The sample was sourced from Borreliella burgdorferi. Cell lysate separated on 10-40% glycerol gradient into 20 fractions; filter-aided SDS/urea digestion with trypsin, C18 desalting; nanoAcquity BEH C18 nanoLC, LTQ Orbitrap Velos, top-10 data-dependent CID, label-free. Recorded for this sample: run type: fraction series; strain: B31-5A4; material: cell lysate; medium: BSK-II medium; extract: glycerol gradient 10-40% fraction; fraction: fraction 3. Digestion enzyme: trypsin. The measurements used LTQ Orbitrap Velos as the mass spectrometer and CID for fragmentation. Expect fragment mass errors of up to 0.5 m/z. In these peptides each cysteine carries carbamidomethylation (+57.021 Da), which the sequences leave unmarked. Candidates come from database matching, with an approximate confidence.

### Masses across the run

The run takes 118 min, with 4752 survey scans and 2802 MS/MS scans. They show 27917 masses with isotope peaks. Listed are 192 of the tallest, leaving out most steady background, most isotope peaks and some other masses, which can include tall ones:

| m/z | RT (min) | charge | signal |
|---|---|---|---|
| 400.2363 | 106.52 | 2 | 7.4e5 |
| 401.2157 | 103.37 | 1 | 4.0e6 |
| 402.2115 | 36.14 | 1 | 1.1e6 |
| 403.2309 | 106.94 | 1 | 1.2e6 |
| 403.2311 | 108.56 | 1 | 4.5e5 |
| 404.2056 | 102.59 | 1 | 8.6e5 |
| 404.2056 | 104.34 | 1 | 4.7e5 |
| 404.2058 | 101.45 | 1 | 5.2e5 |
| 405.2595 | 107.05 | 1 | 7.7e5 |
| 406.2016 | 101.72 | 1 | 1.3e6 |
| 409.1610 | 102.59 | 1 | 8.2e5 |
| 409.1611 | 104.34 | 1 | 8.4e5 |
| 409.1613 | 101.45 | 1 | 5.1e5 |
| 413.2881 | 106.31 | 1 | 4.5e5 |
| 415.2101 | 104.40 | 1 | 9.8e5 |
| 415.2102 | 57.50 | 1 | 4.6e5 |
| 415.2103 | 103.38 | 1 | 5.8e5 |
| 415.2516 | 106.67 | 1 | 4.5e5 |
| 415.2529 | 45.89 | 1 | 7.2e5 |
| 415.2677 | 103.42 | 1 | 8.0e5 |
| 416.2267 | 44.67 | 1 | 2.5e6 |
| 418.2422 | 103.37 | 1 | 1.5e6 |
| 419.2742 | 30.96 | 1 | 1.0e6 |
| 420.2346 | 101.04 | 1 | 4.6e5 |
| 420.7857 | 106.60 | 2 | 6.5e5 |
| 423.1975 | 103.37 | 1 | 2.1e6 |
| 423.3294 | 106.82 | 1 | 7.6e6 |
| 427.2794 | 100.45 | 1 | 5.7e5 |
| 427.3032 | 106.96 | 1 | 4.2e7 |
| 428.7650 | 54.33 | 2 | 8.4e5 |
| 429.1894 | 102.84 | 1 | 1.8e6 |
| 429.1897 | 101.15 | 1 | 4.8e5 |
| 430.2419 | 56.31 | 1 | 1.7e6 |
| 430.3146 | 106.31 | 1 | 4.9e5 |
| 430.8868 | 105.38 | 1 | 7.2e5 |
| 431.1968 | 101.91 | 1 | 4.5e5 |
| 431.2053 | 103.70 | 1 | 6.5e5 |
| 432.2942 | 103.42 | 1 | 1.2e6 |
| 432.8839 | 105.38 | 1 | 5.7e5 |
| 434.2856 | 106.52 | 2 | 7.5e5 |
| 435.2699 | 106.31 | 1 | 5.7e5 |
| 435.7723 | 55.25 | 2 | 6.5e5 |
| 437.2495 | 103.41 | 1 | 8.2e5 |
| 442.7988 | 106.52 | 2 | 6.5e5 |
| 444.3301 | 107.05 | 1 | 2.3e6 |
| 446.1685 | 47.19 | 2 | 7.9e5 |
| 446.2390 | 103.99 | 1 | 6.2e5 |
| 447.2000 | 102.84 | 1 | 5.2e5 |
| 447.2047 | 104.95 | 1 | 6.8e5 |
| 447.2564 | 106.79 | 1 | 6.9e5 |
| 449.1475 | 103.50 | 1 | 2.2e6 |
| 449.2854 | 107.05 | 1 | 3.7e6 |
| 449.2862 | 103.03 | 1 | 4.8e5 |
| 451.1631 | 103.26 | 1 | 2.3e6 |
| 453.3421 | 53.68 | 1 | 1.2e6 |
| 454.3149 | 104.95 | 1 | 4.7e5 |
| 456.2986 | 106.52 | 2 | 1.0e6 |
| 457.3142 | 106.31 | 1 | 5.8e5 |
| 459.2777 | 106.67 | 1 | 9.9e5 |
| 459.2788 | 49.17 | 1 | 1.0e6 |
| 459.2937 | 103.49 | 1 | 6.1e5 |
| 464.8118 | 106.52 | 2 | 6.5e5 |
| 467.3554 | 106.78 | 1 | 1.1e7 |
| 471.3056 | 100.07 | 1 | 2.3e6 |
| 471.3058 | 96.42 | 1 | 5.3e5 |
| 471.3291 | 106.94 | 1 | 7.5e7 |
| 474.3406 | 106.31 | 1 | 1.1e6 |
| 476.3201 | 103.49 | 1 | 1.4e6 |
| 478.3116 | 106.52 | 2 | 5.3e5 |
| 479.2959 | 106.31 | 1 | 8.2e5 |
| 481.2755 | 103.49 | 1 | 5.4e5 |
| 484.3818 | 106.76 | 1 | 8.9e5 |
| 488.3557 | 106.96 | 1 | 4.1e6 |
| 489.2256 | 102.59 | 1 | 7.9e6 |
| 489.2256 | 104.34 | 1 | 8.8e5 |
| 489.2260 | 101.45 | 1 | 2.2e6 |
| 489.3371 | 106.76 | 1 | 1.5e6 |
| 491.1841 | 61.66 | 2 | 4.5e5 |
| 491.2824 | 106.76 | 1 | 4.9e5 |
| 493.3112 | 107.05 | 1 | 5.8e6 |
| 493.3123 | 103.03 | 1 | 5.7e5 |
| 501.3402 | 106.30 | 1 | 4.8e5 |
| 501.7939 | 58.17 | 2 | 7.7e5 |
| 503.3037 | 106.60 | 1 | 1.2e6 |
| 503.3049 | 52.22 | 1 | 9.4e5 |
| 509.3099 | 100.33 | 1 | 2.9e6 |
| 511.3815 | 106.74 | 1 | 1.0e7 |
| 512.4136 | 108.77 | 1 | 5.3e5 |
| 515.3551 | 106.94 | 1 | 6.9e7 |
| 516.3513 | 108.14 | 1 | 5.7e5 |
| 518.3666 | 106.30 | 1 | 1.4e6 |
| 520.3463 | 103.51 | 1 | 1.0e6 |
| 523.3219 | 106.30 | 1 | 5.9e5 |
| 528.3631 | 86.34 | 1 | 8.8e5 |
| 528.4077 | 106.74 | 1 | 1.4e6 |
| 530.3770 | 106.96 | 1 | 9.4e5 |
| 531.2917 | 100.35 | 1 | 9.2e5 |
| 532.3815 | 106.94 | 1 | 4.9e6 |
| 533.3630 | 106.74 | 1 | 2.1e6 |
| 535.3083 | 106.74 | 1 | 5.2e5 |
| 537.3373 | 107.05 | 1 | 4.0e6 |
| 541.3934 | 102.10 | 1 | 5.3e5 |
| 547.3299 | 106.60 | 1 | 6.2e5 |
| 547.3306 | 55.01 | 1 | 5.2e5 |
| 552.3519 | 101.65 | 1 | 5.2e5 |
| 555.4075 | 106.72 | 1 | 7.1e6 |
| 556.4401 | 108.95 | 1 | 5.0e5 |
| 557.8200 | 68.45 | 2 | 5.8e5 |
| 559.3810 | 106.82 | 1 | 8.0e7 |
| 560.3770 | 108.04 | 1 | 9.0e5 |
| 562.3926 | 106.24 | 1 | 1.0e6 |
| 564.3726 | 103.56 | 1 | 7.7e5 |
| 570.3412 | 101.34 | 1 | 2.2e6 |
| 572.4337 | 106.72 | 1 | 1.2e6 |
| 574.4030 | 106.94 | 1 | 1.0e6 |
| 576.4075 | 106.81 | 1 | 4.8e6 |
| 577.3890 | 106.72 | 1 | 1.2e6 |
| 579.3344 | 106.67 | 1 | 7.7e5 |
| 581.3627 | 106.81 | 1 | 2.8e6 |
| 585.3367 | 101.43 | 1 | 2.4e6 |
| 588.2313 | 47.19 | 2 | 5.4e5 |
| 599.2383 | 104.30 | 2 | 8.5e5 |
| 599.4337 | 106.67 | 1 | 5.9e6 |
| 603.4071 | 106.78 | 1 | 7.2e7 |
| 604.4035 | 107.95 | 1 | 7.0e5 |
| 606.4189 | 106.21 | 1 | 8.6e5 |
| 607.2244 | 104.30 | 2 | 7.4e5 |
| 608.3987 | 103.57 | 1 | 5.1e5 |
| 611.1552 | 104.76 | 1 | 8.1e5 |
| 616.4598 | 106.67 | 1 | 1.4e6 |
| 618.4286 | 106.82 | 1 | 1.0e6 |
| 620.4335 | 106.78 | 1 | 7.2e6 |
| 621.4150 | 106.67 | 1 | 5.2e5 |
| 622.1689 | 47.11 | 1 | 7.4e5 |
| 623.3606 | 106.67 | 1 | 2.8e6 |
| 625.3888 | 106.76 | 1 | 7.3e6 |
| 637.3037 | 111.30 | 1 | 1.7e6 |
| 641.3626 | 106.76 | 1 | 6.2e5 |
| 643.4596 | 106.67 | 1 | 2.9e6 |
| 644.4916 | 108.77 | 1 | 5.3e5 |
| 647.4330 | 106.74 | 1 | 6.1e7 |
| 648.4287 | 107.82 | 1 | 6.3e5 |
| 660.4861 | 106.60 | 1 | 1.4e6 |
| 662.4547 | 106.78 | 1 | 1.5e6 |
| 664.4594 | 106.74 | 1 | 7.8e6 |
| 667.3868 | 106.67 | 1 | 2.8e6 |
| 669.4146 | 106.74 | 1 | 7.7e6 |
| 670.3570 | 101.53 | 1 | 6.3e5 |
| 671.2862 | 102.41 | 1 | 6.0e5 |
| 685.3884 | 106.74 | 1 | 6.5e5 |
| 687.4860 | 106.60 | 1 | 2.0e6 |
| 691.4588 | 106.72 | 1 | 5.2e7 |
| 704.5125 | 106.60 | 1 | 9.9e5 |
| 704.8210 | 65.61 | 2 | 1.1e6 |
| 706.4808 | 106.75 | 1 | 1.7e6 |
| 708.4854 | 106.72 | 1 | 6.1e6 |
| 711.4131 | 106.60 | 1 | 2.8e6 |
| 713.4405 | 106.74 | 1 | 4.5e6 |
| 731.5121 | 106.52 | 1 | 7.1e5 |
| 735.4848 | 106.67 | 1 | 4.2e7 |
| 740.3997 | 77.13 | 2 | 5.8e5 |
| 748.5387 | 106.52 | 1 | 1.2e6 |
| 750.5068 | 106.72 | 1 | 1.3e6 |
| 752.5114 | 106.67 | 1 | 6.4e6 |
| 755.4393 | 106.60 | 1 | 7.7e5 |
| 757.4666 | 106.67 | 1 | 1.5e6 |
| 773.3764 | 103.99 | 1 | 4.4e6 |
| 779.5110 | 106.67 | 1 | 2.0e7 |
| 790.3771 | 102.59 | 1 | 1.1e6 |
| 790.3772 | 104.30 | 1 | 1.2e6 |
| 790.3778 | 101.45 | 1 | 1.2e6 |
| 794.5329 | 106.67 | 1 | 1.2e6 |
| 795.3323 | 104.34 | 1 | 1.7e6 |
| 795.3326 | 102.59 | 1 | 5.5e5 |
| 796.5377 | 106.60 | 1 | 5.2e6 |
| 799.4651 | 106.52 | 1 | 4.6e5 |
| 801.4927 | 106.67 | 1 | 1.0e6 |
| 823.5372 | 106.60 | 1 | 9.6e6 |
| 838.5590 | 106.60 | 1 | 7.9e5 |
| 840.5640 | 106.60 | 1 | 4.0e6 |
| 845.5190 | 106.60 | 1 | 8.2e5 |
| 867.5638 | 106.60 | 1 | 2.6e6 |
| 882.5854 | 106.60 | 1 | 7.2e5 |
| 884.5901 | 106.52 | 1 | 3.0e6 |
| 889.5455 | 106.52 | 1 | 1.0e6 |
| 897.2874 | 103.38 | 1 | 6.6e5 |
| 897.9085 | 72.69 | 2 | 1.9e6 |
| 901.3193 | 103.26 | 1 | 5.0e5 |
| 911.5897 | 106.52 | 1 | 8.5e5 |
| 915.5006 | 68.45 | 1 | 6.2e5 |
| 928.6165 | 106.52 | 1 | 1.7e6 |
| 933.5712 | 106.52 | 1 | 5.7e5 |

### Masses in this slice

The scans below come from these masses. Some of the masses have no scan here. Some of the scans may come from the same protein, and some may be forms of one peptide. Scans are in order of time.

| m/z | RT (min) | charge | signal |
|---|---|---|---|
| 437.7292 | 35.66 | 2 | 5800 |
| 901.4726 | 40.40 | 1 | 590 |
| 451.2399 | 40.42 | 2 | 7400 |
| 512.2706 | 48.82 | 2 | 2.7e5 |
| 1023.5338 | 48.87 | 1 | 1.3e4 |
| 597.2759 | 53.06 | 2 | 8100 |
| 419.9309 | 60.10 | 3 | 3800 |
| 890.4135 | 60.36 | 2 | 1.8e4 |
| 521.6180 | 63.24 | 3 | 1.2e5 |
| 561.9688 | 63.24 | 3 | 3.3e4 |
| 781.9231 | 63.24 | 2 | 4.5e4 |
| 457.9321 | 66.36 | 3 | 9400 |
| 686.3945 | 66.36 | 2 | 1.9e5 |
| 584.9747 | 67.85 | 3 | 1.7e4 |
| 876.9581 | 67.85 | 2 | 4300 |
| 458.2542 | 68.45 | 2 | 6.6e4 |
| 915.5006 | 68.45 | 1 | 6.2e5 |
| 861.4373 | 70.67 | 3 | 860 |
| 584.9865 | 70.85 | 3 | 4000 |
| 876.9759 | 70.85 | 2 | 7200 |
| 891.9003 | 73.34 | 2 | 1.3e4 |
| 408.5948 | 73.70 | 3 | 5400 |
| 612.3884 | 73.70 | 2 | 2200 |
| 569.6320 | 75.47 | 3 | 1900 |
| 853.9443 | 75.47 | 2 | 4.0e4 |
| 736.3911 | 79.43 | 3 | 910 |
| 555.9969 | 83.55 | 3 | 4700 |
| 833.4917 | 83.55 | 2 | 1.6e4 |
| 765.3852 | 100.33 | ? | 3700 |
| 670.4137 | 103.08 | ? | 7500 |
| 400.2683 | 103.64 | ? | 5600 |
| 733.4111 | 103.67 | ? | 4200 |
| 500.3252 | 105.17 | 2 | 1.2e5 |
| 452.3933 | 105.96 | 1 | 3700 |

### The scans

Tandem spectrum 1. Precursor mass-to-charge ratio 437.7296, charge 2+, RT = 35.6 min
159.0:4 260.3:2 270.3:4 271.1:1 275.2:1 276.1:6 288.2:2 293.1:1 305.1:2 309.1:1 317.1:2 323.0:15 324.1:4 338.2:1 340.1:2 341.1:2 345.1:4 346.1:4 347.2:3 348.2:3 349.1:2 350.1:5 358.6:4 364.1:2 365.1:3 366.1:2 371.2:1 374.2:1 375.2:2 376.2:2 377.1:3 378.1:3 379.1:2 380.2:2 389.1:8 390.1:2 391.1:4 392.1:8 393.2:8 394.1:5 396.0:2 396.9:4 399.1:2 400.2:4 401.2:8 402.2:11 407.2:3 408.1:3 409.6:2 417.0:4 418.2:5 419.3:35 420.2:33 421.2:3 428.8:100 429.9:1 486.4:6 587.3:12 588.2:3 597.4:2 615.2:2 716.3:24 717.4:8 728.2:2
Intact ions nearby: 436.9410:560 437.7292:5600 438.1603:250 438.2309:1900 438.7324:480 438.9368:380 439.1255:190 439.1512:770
Labelled peaks: b2 = 159.0 | b3 = 288.2 | b4 = 389.1 | b4 isotope = 390.1 | y7-18^2+ = 393.2 | y7^2+ = 402.2 | precursor-18^2+ = 428.8 | y5 = 587.3 | y5 isotope = 588.2 | y6 = 716.3 | y6 isotope = 717.4
Peptide: ASETPELK
P(correct): 0.99

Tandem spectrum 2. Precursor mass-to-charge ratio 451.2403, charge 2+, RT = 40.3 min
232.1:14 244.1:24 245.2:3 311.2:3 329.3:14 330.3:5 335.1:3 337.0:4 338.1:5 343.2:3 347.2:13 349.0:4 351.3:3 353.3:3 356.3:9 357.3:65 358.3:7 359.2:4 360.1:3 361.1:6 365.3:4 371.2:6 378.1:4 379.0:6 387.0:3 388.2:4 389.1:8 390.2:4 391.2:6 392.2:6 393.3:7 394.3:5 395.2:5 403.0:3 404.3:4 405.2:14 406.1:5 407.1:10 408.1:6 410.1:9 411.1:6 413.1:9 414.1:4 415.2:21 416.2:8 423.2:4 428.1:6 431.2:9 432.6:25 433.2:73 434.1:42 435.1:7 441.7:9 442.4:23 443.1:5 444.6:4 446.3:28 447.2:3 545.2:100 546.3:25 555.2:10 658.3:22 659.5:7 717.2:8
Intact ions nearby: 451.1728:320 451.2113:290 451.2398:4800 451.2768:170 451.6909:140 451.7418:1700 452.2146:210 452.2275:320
Labelled peaks: y2 = 232.1 | b3 = 244.1 | y3 = 347.2 | b4 = 357.3 | b4 isotope = 358.3 | precursor-18^2+ = 442.4 | y4 = 446.3 | y4 isotope = 447.2 | y5 = 545.2 | y5 isotope = 546.3 | b6 = 555.2 | y6 = 658.3 | y6 isotope = 659.5
Peptide: DGAIVVDGR
P(correct): 0.99

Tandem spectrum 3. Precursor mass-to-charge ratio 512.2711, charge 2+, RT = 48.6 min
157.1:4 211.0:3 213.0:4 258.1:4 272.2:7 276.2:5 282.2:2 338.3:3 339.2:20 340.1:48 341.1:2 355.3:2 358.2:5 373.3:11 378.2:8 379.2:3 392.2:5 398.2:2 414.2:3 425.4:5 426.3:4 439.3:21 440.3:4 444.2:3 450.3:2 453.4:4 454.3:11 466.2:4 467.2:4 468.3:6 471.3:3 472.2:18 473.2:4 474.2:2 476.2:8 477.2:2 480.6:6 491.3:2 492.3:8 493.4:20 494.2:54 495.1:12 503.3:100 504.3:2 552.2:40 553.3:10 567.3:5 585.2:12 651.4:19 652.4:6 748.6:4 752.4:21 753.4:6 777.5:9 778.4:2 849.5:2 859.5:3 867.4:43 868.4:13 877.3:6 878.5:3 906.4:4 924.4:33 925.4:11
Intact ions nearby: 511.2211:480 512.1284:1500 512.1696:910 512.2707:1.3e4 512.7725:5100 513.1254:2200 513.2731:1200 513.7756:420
Labelled peaks: b2 = 157.1 | y2-18 = 258.1 | b3 = 272.2 | y2 = 276.2 | b4 = 373.3 | y3 = 439.3 | y3 isotope = 440.3 | b5 = 472.2 | b5 isotope = 473.2 | precursor-18^2+ = 503.3 | y4 = 552.2 | y4 isotope = 553.3 | b6-18 = 567.3 | b6 = 585.2 | y5 = 651.4 | y5 isotope = 652.4 | y6 = 752.4 | y6 isotope = 753.4 | b8-18 = 859.5 | y7 = 867.4 | y7 isotope = 868.4 | b8 = 877.3 | b8 isotope = 878.5 | y8-18 = 906.4 | y8 = 924.4 | y8 isotope = 925.4
Peptide: VGDTVLYEK
P(correct): 0.99

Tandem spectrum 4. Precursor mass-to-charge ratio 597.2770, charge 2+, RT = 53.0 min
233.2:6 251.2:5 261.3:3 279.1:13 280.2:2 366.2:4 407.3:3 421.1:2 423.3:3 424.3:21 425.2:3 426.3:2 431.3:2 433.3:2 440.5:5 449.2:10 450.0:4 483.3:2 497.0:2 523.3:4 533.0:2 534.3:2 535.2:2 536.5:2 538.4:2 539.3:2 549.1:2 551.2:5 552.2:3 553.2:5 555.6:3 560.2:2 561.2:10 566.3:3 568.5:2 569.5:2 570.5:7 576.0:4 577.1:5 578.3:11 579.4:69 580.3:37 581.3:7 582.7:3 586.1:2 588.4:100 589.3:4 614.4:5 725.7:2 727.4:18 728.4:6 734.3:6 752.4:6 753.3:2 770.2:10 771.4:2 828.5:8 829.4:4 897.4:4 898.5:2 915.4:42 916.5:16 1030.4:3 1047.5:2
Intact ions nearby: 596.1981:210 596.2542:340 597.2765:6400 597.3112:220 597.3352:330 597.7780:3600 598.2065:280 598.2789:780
Labelled peaks: y2 = 261.3 | b2 = 279.1 | b3 = 366.2 | y3-17 = 407.3 | y3 = 424.3 | y3 isotope = 425.2 | b4-18 = 449.2 | y4 = 523.3 | y5 = 580.3 | y5 isotope = 581.3 | precursor-18^2+ = 588.4 | b5 = 614.4 | y6 = 727.4 | y6 isotope = 728.4 | b7-18 = 752.4 | b7 = 770.2 | b7 isotope = 771.4 | y7 = 828.5 | y7 isotope = 829.4 | y8-18 = 897.4 | y8 = 915.4 | y8 isotope = 916.5 | b9 = 1047.5
Peptide: YDSTFGVYNK
P(correct): 0.99

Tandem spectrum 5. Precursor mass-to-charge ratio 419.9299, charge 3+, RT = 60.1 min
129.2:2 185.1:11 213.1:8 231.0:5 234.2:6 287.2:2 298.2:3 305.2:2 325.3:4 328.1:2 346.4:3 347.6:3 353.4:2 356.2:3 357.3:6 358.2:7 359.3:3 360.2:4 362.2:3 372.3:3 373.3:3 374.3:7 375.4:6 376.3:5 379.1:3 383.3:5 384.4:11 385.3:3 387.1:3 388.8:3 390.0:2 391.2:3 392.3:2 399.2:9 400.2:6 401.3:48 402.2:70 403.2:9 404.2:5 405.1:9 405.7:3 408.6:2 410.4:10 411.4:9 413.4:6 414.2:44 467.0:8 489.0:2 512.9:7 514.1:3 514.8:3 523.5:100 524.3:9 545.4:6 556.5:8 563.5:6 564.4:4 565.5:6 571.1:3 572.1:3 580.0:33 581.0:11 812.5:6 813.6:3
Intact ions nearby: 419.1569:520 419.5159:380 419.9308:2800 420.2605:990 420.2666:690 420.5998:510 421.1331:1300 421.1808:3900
Labelled peaks: a2 = 185.1 | b2 = 213.1 | y2 = 234.2 | precursor-18^3+ = 414.2 | y9^2+ = 523.5 | b10^2+ = 556.5 | y10^2+ = 580.0
Peptide: VLIKIKEAESK
P(correct): 0.99

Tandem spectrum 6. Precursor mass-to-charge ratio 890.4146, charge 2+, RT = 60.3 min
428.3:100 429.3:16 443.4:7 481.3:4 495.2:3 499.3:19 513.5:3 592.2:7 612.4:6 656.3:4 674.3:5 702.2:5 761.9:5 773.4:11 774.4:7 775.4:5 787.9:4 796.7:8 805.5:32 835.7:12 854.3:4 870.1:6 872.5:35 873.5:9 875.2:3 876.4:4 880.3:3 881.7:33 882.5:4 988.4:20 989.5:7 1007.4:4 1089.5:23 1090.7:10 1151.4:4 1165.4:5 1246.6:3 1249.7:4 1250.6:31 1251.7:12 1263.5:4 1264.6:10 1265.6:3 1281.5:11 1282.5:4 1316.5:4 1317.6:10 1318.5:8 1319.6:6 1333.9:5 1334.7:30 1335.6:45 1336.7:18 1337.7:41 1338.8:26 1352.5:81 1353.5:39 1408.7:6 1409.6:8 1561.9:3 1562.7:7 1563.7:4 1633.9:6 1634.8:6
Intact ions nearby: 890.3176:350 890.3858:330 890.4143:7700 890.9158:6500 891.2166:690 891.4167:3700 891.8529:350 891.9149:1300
Labelled peaks: y4 = 428.3 | y4 isotope = 429.3 | y5-18 = 481.3 | y5 = 499.3 | y6 = 612.4 | b7-17 = 674.3 | y14^2+ = 761.9 | y15^2+ = 805.5 | b9-17 = 876.4 | precursor-18^2+ = 881.7 | y9 = 988.4 | y9 isotope = 989.5 | y10 = 1089.5 | y10 isotope = 1090.7 | b11-17 = 1151.4 | y11 = 1249.7 | b12-18 = 1263.5 | b12 = 1281.5 | b12 isotope = 1282.5 | b13-17 = 1335.6 | b13 = 1352.5 | b13 isotope = 1353.5 | b15 = 1562.7 | b15 isotope = 1563.7
Peptide: AVSN[Deamidated]ASCTTN[Deamidated]CLAPLAK
P(correct): 0.30

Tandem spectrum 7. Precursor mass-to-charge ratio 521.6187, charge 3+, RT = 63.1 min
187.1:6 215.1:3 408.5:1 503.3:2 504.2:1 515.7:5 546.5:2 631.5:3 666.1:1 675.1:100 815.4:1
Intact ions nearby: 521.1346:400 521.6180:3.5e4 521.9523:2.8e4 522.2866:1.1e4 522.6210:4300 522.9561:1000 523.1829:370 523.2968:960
Labelled peaks: a2 = 187.1 | b2 = 215.1 | precursor-18^3+ = 515.7 | y9^2+ = 546.5 | y11^2+ = 631.5 | y12^2+ = 675.1 | y7 = 815.4
Peptide: TISGLYIPENAKEK
P(correct): 0.90

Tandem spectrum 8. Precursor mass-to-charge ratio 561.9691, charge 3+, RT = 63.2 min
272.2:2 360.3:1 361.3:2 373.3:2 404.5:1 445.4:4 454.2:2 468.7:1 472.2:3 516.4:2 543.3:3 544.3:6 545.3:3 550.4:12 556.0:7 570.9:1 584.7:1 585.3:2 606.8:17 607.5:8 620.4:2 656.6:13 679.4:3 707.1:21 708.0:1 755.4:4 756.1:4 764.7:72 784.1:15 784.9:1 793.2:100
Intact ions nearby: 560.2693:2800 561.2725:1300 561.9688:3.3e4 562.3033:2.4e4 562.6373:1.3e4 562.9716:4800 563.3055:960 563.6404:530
Labelled peaks: y5 = 445.4 | b5 = 472.2 | y6 = 516.4 | y10^2+ = 550.4 | precursor-18^3+ = 556.0 | y11^2+ = 606.8 | b11^2+ = 620.4 | y12^2+ = 656.6 | y7 = 679.4 | y13^2+ = 707.1 | y14-18^2+ = 755.4 | y14^2+ = 764.7 | y15-18^2+ = 784.1 | y15^2+ = 793.2
Peptide: VGDTVLYEKYAGAAVK
P(correct): 0.99

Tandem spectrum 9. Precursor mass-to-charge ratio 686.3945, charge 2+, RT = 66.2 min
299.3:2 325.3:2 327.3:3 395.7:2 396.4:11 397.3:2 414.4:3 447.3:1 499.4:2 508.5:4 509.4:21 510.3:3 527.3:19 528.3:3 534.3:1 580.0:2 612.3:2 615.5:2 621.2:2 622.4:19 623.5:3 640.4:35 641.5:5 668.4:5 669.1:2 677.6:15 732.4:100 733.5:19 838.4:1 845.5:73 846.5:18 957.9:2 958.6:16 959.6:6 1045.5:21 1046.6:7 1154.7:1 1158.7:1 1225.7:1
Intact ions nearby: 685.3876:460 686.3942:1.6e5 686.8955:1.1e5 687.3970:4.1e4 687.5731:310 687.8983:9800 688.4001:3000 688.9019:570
Labelled peaks: b4 = 327.3 | b5-18 = 396.4 | b5-18 isotope = 397.3 | b5 = 414.4 | y5 = 447.3 | b6-18 = 509.4 | b6-18 isotope = 510.3 | b6 = 527.3 | b6 isotope = 528.3 | y6 = 534.3 | y12^2+ = 580.0 | a7 = 612.3 | y13^2+ = 615.5 | b7-18 = 622.4 | b7-18 isotope = 623.5 | b7 = 640.4 | b7 isotope = 641.5 | precursor-18^2+ = 677.6 | y8 = 732.4 | y8 isotope = 733.5 | y9 = 845.5 | y9 isotope = 846.5 | y10 = 958.6 | y10 isotope = 959.6 | y11 = 1045.5 | y11 isotope = 1046.6 | b13 = 1154.7 | b14 = 1225.7
Peptide: AAALSIIPTSTGAAK
P(correct): 0.99

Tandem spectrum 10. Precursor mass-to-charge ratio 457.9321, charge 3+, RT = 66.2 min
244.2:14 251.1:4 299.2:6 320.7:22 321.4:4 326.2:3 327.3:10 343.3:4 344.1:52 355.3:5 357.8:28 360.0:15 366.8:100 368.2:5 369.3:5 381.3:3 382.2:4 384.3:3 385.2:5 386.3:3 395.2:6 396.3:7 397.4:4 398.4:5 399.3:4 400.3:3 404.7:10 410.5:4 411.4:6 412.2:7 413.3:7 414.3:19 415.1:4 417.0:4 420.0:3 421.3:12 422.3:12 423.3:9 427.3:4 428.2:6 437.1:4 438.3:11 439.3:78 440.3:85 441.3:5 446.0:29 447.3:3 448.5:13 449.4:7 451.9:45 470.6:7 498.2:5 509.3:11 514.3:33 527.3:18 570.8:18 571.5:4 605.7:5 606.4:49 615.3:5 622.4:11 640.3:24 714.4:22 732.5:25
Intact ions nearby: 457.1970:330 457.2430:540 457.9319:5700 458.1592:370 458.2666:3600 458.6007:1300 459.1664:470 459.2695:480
The same neutral mass as scan 9, at another charge and at about the same time. Shared peaks include scan 9's b4, b5, b6, b7, y5 and y8.
Labelled peaks: b7^2+ = 320.7 | b4 = 327.3 | y8-18^2+ = 357.8 | y8^2+ = 366.8 | b5 = 414.3 | b5 isotope = 415.1 | y5 = 447.3 | precursor-18^3+ = 451.9 | b6-18 = 509.3 | b11^2+ = 514.3 | b6 = 527.3 | b7-18 = 622.4 | b7 = 640.3 | y8 = 732.5
Peptide: AAALSIIPTSTGAAK
P(correct): 0.90

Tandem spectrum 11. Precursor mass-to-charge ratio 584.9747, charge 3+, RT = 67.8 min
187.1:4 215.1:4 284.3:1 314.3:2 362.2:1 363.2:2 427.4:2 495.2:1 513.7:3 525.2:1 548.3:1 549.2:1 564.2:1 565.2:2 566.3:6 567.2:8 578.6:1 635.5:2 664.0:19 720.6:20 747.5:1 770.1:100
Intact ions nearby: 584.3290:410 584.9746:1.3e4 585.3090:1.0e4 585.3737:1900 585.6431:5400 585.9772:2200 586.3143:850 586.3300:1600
Labelled peaks: a2 = 187.1 | b2 = 215.1 | b3 = 314.3 | y14^3+ = 513.7 | y11^2+ = 635.5 | y12^2+ = 664.0 | y13^2+ = 720.6 | y14^2+ = 770.1
Peptide: TIVLGVNDHDINSDLK
P(correct): 0.90

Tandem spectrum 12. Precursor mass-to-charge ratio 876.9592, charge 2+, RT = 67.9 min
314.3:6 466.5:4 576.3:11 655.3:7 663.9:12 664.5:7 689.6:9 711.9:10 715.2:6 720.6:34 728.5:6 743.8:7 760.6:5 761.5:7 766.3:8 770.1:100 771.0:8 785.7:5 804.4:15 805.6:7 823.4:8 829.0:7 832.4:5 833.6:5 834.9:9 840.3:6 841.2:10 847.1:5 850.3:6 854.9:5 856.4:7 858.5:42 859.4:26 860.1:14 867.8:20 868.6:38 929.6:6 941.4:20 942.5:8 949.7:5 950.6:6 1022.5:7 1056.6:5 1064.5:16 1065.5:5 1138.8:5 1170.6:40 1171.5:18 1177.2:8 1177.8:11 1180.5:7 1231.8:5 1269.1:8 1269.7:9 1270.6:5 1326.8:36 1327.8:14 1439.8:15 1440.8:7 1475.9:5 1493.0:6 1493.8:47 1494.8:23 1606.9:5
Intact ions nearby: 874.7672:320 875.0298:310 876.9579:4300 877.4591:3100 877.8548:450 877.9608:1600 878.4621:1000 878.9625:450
Same neutral mass as scan 11, in a different charge state and at about the same time. Shared peaks include scan 11's b3, y12^2+, y13^2+ and y14^2+.
Labelled peaks: b3 = 314.3 | b5-18 = 466.5 | y5 = 576.3 | y12^2+ = 663.9 | y6 = 689.6 | y13^2+ = 720.6 | y14^2+ = 770.1 | y7 = 804.4 | precursor-18^2+ = 867.8 | y8 = 941.4 | y8 isotope = 942.5 | b9 = 949.7 | y9 = 1056.6 | b10 = 1064.5 | b10 isotope = 1065.5 | y10 = 1170.6 | y10 isotope = 1171.5 | b11 = 1177.8 | y11 = 1269.7 | y11 isotope = 1270.6 | y12 = 1326.8 | y12 isotope = 1327.8 | y13 = 1439.8 | y13 isotope = 1440.8 | b14-18 = 1475.9 | b14 = 1493.8 | b14 isotope = 1494.8 | b15 = 1606.9
Peptide: TIVLGVNDHDINSDLK
P(correct): 0.99

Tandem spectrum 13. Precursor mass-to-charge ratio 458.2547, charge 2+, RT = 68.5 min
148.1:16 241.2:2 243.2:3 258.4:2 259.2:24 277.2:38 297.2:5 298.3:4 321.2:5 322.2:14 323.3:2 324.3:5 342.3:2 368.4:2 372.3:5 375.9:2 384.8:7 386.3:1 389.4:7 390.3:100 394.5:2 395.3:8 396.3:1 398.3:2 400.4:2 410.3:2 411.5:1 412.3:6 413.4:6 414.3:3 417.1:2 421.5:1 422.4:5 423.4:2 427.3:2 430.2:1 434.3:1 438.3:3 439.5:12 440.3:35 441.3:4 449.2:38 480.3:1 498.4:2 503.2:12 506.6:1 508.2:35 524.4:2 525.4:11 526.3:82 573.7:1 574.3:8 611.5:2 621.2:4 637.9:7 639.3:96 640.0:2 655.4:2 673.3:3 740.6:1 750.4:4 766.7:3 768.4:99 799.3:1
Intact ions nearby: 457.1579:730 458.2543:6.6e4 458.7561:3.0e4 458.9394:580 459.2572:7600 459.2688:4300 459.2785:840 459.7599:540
Labelled peaks: y1 = 148.1 | b2 = 243.2 | y2-18 = 259.2 | y2 = 277.2 | b3-18 = 324.3 | y3-18 = 372.3 | y3 = 390.3 | b4-18 = 395.3 | b4-18 isotope = 396.3 | b4 = 413.4 | precursor-18^2+ = 449.2 | a5 = 498.4 | y4 = 503.2 | b5 = 526.3 | y5 = 574.3 | b6 = 639.3 | y6 = 673.3 | b7-18 = 750.4 | b7 = 768.4
Peptide: EIVAIIEE
P(correct): 0.99

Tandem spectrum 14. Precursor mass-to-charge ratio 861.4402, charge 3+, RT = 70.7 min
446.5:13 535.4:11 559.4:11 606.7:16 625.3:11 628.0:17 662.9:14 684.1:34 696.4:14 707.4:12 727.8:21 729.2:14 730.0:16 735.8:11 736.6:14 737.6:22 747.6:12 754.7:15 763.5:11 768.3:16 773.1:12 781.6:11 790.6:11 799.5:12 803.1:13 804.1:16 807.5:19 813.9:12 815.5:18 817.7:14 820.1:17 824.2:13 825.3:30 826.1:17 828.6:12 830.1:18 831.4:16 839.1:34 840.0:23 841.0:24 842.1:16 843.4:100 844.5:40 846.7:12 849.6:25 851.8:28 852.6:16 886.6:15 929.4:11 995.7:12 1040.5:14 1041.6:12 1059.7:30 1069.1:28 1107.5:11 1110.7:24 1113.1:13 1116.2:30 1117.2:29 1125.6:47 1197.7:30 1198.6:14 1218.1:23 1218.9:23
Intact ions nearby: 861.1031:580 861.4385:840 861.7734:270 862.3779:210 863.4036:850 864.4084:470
Labelled peaks: -
Peptide: not identified

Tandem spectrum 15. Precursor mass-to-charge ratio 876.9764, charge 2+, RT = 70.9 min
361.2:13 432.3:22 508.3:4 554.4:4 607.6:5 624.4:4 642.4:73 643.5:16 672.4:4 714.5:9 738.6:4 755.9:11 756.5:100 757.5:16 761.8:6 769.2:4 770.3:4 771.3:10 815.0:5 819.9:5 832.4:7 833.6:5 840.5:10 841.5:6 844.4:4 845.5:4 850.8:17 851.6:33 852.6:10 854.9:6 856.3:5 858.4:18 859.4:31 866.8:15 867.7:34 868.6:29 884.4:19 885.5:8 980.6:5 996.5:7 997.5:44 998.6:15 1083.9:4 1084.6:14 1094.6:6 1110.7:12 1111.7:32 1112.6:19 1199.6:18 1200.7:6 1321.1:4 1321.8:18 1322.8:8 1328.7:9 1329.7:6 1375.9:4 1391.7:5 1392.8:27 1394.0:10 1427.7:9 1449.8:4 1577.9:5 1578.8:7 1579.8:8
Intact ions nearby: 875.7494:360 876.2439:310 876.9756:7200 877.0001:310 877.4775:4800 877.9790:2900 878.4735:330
Labelled peaks: y3 = 361.2 | y4 = 432.3 | b5 = 554.4 | y6-18 = 624.4 | y6 = 642.4 | y6 isotope = 643.5 | y13^2+ = 714.5 | b7 or y7 = 756.5 | y14^2+ = 771.3 | b8-18 = 851.6 | b8-18 isotope = 852.6 | precursor-18^2+ = 867.7 | y8 = 884.4 | y8 isotope = 885.5 | y9 = 997.5 | y9 isotope = 998.6 | y10 = 1084.6 | b10-17 = 1094.6 | b10 = 1111.7 | b10 isotope = 1112.6 | y11 = 1199.6 | y11 isotope = 1200.7 | b12 = 1321.8 | b12 isotope = 1322.8 | y12 = 1328.7 | y12 isotope = 1329.7 | b13-17 = 1375.9 | b13 = 1392.8 | b13 isotope = 1394.0 | y13 = 1427.7 | b14 = 1449.8 | b15 = 1578.8
Peptide: VIIVEDSIQNPIAGER
P(correct): 0.99

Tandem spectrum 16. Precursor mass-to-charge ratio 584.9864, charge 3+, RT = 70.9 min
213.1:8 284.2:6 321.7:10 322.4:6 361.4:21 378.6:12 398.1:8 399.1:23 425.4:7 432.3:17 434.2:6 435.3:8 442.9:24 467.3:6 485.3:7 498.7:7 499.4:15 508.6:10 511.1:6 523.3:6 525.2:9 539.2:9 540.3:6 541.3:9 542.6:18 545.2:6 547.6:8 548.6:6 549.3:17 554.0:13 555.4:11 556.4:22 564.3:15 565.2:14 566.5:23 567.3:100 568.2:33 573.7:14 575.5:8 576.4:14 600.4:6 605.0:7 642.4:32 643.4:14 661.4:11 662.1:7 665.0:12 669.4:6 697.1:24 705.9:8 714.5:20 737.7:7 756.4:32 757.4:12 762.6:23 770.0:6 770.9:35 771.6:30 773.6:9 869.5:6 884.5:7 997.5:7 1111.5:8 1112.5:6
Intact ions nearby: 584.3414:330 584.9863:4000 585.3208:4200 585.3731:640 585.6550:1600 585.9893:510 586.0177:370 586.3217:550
Same neutral mass as scan 15, in a different charge state and at about the same time. The peaks in common include scan 15's b10, y3, y4, y6, y8, y13^2+ and y14^2+.
Labelled peaks: b2 = 213.1 | y6^2+ = 321.7 | y3 = 361.4 | b4 = 425.4 | y4 = 432.3 | b8^2+ = 435.3 | y8^2+ = 442.9 | y9^2+ or b9^2+ = 499.4 | y5 = 545.2 | b10^2+ = 556.4 | y11^2+ = 600.4 | b11^2+ = 605.0 | y6 = 642.4 | y6 isotope = 643.4 | b12^2+ = 661.4 | y12^2+ = 665.0 | b6 = 669.4 | b13^2+ = 697.1 | y13^2+ = 714.5 | y7 or b7 = 756.4 | y14^2+ = 770.9 | b8 = 869.5 | y8 = 884.5 | b10 = 1111.5 | b10 isotope = 1112.5
Peptide: VIIVEDSIQNPIAGER
P(correct): 0.99

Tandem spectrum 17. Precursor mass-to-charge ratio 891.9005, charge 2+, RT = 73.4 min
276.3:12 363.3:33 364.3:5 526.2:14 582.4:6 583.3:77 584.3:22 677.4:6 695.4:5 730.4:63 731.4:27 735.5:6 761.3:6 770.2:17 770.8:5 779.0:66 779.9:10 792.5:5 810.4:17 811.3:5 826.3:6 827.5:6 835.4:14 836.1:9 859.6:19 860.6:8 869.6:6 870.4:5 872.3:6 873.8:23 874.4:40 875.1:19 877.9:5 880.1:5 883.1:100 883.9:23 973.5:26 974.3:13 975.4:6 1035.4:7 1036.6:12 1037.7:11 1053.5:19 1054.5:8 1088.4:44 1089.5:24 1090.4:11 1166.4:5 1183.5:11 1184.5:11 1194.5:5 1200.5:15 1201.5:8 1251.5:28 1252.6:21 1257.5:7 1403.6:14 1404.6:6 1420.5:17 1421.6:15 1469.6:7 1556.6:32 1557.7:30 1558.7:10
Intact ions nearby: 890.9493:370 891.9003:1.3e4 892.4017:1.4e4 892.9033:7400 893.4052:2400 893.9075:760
Labelled peaks: -
Peptide: unknown

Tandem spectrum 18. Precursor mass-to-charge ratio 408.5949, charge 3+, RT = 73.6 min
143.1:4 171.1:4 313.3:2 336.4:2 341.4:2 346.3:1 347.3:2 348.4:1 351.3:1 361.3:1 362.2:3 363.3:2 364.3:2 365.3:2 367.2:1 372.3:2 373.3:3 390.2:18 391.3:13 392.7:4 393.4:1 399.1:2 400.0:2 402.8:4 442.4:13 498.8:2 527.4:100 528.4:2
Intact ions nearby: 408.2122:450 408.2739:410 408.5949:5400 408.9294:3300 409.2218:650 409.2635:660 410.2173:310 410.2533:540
Labelled peaks: a2 = 143.1 | b2 = 171.1 | y6^2+ = 336.4 | b8^2+ = 390.2 | y7^2+ = 392.7 | precursor-18^3+ = 402.8 | y8^2+ = 442.4 | y10^2+ = 527.4
Peptide: AVGLVLPELKGK
P(correct): 0.90

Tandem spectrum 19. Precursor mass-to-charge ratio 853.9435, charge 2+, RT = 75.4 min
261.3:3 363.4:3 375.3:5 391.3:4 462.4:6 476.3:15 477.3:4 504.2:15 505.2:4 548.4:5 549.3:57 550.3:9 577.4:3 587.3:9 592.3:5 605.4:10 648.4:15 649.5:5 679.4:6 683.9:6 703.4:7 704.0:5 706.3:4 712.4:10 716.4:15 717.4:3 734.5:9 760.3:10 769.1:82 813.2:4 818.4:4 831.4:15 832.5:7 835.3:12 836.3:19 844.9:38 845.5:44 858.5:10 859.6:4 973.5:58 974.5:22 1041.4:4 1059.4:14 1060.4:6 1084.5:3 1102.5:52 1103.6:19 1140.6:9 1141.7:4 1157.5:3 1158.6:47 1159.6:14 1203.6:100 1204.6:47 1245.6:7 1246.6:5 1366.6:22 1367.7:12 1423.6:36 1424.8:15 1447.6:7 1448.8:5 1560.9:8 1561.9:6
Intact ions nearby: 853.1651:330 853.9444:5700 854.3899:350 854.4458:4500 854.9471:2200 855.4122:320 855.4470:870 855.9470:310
Labelled peaks: y3 = 375.3 | y4 = 462.4 | a5 = 476.3 | b5 = 504.2 | b5 isotope = 505.2 | y5 = 549.3 | y5 isotope = 550.3 | a6 = 577.4 | b6-18 = 587.3 | b6 = 605.4 | y6 = 648.4 | y6 isotope = 649.5 | y12^2+ = 683.9 | y13-18^2+ = 703.4 | a7 = 706.3 | y13^2+ = 712.4 | b7-18 = 716.4 | b7-18 isotope = 717.4 | b7 = 734.5 | y14^2+ = 769.1 | b8-18 = 831.4 | b8-18 isotope = 832.5 | precursor-18^2+ = 844.9 | y8 = 858.5 | y8 isotope = 859.6 | y9 = 973.5 | y9 isotope = 974.5 | b10-18 = 1041.4 | b10 = 1059.4 | b10 isotope = 1060.4 | y10-18 = 1084.5 | y10 = 1102.5 | y10 isotope = 1103.6 | b11-18 = 1140.6 | b11-18 isotope = 1141.7 | b11 = 1158.6 | b11 isotope = 1159.6 | y11 = 1203.6 | y11 isotope = 1204.6 | b12 = 1245.6 | b12 isotope = 1246.6 | y12 = 1366.6 | y12 isotope = 1367.7 | y13 = 1423.6 | y13 isotope = 1424.8 | b14 = 1447.6 | b14 isotope = 1448.8 | b15 = 1560.9 | b15 isotope = 1561.9
Peptide: GILGYTEDPIVSSDIK
P(correct): 0.99

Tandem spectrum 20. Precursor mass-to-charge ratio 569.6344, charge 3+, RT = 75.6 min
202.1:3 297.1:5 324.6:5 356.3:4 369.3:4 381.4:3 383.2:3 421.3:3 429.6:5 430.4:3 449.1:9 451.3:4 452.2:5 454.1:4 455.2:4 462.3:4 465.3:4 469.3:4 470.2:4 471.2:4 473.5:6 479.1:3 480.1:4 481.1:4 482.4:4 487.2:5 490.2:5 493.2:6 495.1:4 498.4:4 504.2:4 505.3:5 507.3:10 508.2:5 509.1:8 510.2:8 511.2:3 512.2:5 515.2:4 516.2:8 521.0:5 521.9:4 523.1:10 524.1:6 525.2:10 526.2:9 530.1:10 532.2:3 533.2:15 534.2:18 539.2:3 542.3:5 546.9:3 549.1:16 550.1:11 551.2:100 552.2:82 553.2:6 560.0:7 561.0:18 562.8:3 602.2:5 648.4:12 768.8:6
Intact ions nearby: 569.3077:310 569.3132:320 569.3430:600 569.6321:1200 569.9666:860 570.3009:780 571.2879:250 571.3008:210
The same neutral mass as scan 19, in a different charge state and at about the same time. Recurring here: scan 19's y4, y5 and y6.
Labelled peaks: y4 = 462.3 | b10^2+ = 530.1 | y5 = 549.1 | y6 = 648.4
Peptide: GILGYTEDPIVSSDIK
P(correct): 0.99

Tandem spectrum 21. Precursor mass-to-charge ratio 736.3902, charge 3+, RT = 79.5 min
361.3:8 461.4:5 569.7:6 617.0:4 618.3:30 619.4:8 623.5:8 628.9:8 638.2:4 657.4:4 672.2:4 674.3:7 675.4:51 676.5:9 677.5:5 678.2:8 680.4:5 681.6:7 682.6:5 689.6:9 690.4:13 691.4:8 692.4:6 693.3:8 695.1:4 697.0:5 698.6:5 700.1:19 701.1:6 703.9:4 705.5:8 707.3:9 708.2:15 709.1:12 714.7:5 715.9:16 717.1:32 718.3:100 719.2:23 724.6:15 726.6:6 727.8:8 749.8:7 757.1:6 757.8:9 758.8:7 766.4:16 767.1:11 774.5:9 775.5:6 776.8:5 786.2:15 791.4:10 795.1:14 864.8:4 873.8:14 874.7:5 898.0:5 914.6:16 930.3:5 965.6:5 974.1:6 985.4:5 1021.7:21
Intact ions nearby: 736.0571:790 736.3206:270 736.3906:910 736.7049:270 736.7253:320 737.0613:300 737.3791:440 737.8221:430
Labelled peaks: y3 = 361.3 | b4 = 461.4 | y6 = 618.3 | y6 isotope = 619.4 | y7-18 = 657.4 | y7 = 675.4 | y7 isotope = 676.5 | b6 = 690.4 | b6 isotope = 691.4 | b14^2+ = 717.1 | b15^2+ = 766.4 | y8 = 774.5 | b7 = 791.4 | b16^2+ = 795.1 | y18^2+ or b18^2+ = 873.8 | b19-18^2+ = 914.6 | b20^2+ = 974.1 | b21-18^2+ = 1021.7
Peptide: AFELTQTPSSVEAAVGGTVTIK as its M+1 isotope
P(correct): 0.90

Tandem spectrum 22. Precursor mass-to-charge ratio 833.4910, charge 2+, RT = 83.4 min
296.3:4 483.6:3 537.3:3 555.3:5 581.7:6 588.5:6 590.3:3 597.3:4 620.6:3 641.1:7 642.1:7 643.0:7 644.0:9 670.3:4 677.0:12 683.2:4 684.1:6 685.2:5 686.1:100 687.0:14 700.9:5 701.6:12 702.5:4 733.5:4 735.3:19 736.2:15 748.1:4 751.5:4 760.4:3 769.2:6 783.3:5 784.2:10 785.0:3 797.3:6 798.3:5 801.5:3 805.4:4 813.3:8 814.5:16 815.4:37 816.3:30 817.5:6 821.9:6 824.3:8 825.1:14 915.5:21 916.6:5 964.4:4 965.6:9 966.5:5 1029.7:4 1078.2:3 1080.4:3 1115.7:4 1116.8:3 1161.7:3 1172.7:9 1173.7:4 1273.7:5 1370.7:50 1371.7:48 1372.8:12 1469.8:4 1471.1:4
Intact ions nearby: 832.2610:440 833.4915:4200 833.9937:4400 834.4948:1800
Labelled peaks: b3 = 296.3 | y5 = 588.5 | y13-18^2+ = 677.0 | y13^2+ = 686.1 | y6 = 701.6 | y6 isotope = 702.5 | b8-18 = 733.5 | y14^2+ = 735.3 | b8 = 751.5 | y15^2+ = 784.2 | precursor-18^2+ = 824.3 | y8 = 915.5 | y8 isotope = 916.6 | b10 = 965.6 | b10 isotope = 966.5 | y10 = 1115.7 | b12-18 = 1161.7 | y11 = 1172.7 | y11 isotope = 1173.7 | y12 = 1273.7 | y13 = 1370.7 | y13 isotope = 1371.7 | y14 = 1469.8
Peptide: VPVPTGSIVDLTVQLK
P(correct): 0.99

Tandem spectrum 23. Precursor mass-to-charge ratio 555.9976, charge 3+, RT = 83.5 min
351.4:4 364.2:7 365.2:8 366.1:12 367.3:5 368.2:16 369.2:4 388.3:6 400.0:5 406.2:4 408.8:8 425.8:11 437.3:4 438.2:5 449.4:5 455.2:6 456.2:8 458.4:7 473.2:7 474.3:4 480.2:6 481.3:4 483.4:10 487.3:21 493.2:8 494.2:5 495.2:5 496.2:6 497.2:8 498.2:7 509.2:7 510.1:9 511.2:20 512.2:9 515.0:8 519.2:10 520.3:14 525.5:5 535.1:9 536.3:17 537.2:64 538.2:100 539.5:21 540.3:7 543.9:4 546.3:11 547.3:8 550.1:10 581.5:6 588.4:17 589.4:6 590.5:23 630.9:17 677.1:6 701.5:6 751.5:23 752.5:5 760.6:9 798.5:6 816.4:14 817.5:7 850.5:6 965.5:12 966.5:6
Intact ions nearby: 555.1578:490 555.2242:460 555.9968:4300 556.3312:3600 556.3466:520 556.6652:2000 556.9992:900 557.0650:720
The same neutral mass as scan 22, at another charge and at about the same time. Shared peaks include that scan's b8, b10, y5 and y6.
Labelled peaks: y3 = 388.3 | b9^2+ = 425.8 | y8^2+ = 458.4 | b10^2+ = 483.4 | y4 = 487.3 | y9^2+ = 515.0 | y5 = 588.4 | y5 isotope = 589.4 | b12^2+ = 590.5 | b13-18^2+ = 630.9 | y6 = 701.5 | b8 = 751.5 | b8 isotope = 752.5 | b15^2+ = 760.6 | y7-18 = 798.5 | y7 = 816.4 | y7 isotope = 817.5 | b9 = 850.5 | b10 = 965.5 | b10 isotope = 966.5
Peptide: VPVPTGSIVDLTVQLK
P(correct): 0.99

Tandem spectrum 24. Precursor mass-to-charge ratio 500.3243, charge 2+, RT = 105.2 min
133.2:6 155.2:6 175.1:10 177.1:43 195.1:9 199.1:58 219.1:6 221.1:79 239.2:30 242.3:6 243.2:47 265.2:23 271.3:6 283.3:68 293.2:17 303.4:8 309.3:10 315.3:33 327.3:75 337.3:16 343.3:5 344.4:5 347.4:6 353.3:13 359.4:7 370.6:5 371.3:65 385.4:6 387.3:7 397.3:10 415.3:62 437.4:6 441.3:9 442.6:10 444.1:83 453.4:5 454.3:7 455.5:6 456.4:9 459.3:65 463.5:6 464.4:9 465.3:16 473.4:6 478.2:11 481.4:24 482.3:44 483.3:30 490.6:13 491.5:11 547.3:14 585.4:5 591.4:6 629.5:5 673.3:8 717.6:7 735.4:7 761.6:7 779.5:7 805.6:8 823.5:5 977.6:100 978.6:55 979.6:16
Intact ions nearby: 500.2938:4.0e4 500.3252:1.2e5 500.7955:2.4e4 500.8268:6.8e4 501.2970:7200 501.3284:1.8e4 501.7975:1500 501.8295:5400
Labelled peaks: -
Peptide: unidentified

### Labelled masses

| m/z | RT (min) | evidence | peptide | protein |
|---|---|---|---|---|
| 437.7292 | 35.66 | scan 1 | ASETPELK | gap |
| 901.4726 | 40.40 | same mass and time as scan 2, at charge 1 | DGAIVVDGR | gap |
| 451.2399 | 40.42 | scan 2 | DGAIVVDGR | gap |
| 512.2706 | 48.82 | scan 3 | VGDTVLYEK | groES |
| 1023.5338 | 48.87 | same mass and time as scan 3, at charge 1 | VGDTVLYEK | groES |
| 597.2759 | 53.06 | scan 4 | YDSTFGVYNK | gap |
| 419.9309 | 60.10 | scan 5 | VLIKIKEAESK | groES |
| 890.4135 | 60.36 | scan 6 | AVSN[Deamidated]ASCTTN[Deamidated]CLAPLAK (only a guess) | gap, if the peptide is right |
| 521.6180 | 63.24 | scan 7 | TISGLYIPENAKEK | groES |
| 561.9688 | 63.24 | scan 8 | VGDTVLYEKYAGAAVK | groES |
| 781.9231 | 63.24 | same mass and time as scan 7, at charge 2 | TISGLYIPENAKEK | groES |
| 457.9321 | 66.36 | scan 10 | AAALSIIPTSTGAAK | gap |
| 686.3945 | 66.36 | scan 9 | AAALSIIPTSTGAAK | gap |
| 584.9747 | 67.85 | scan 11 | TIVLGVNDHDINSDLK | gap |
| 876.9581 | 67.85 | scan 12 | TIVLGVNDHDINSDLK | gap |
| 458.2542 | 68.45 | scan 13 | EIVAIIEE | groES |
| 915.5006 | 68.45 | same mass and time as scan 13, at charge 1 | EIVAIIEE | groES |
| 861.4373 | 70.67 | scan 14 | no label | - |
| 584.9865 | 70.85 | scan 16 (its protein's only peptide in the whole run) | VIIVEDSIQNPIAGER | metG (rests on one peptide) |
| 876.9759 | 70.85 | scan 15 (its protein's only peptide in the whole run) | VIIVEDSIQNPIAGER | metG (rests on one peptide) |
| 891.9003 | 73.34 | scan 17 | no label | - |
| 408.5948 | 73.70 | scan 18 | AVGLVLPELKGK | gap |
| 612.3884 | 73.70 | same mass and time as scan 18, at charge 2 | AVGLVLPELKGK | gap |
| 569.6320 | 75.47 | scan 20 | GILGYTEDPIVSSDIK | gap |
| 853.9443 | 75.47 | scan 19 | GILGYTEDPIVSSDIK | gap |
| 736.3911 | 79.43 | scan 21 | AFELTQTPSSVEAAVGGTVTIK as its M+1 isotope | - |
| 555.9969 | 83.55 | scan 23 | VPVPTGSIVDLTVQLK | gap |
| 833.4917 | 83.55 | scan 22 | VPVPTGSIVDLTVQLK | gap |
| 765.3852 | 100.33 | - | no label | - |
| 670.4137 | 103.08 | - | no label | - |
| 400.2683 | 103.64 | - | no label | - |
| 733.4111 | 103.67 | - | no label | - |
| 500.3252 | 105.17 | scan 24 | probably an ethoxylated polymer, one of a series 44.026 Da apart in neutral mass | - |
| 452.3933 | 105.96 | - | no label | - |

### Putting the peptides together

- Scans 1, 2, 4, 9, 10, 11, 12, 18, 19, 20, 22 and 23: 8 peptides of Glyceraldehyde-3-phosphate dehydrogenase (gap, P46795). These scans cover residues 44-53, 59-67, 131-146, 201-227, 235-250 and 266-289 of its 335 residues. Scan 6 may belong here too.
- Scans 3, 5, 7, 8 and 13: 5 peptides of Co-chaperonin GroES (groES, O51683). These scans cover residues 11-35, 55-70 and 83-90 of its 90 residues.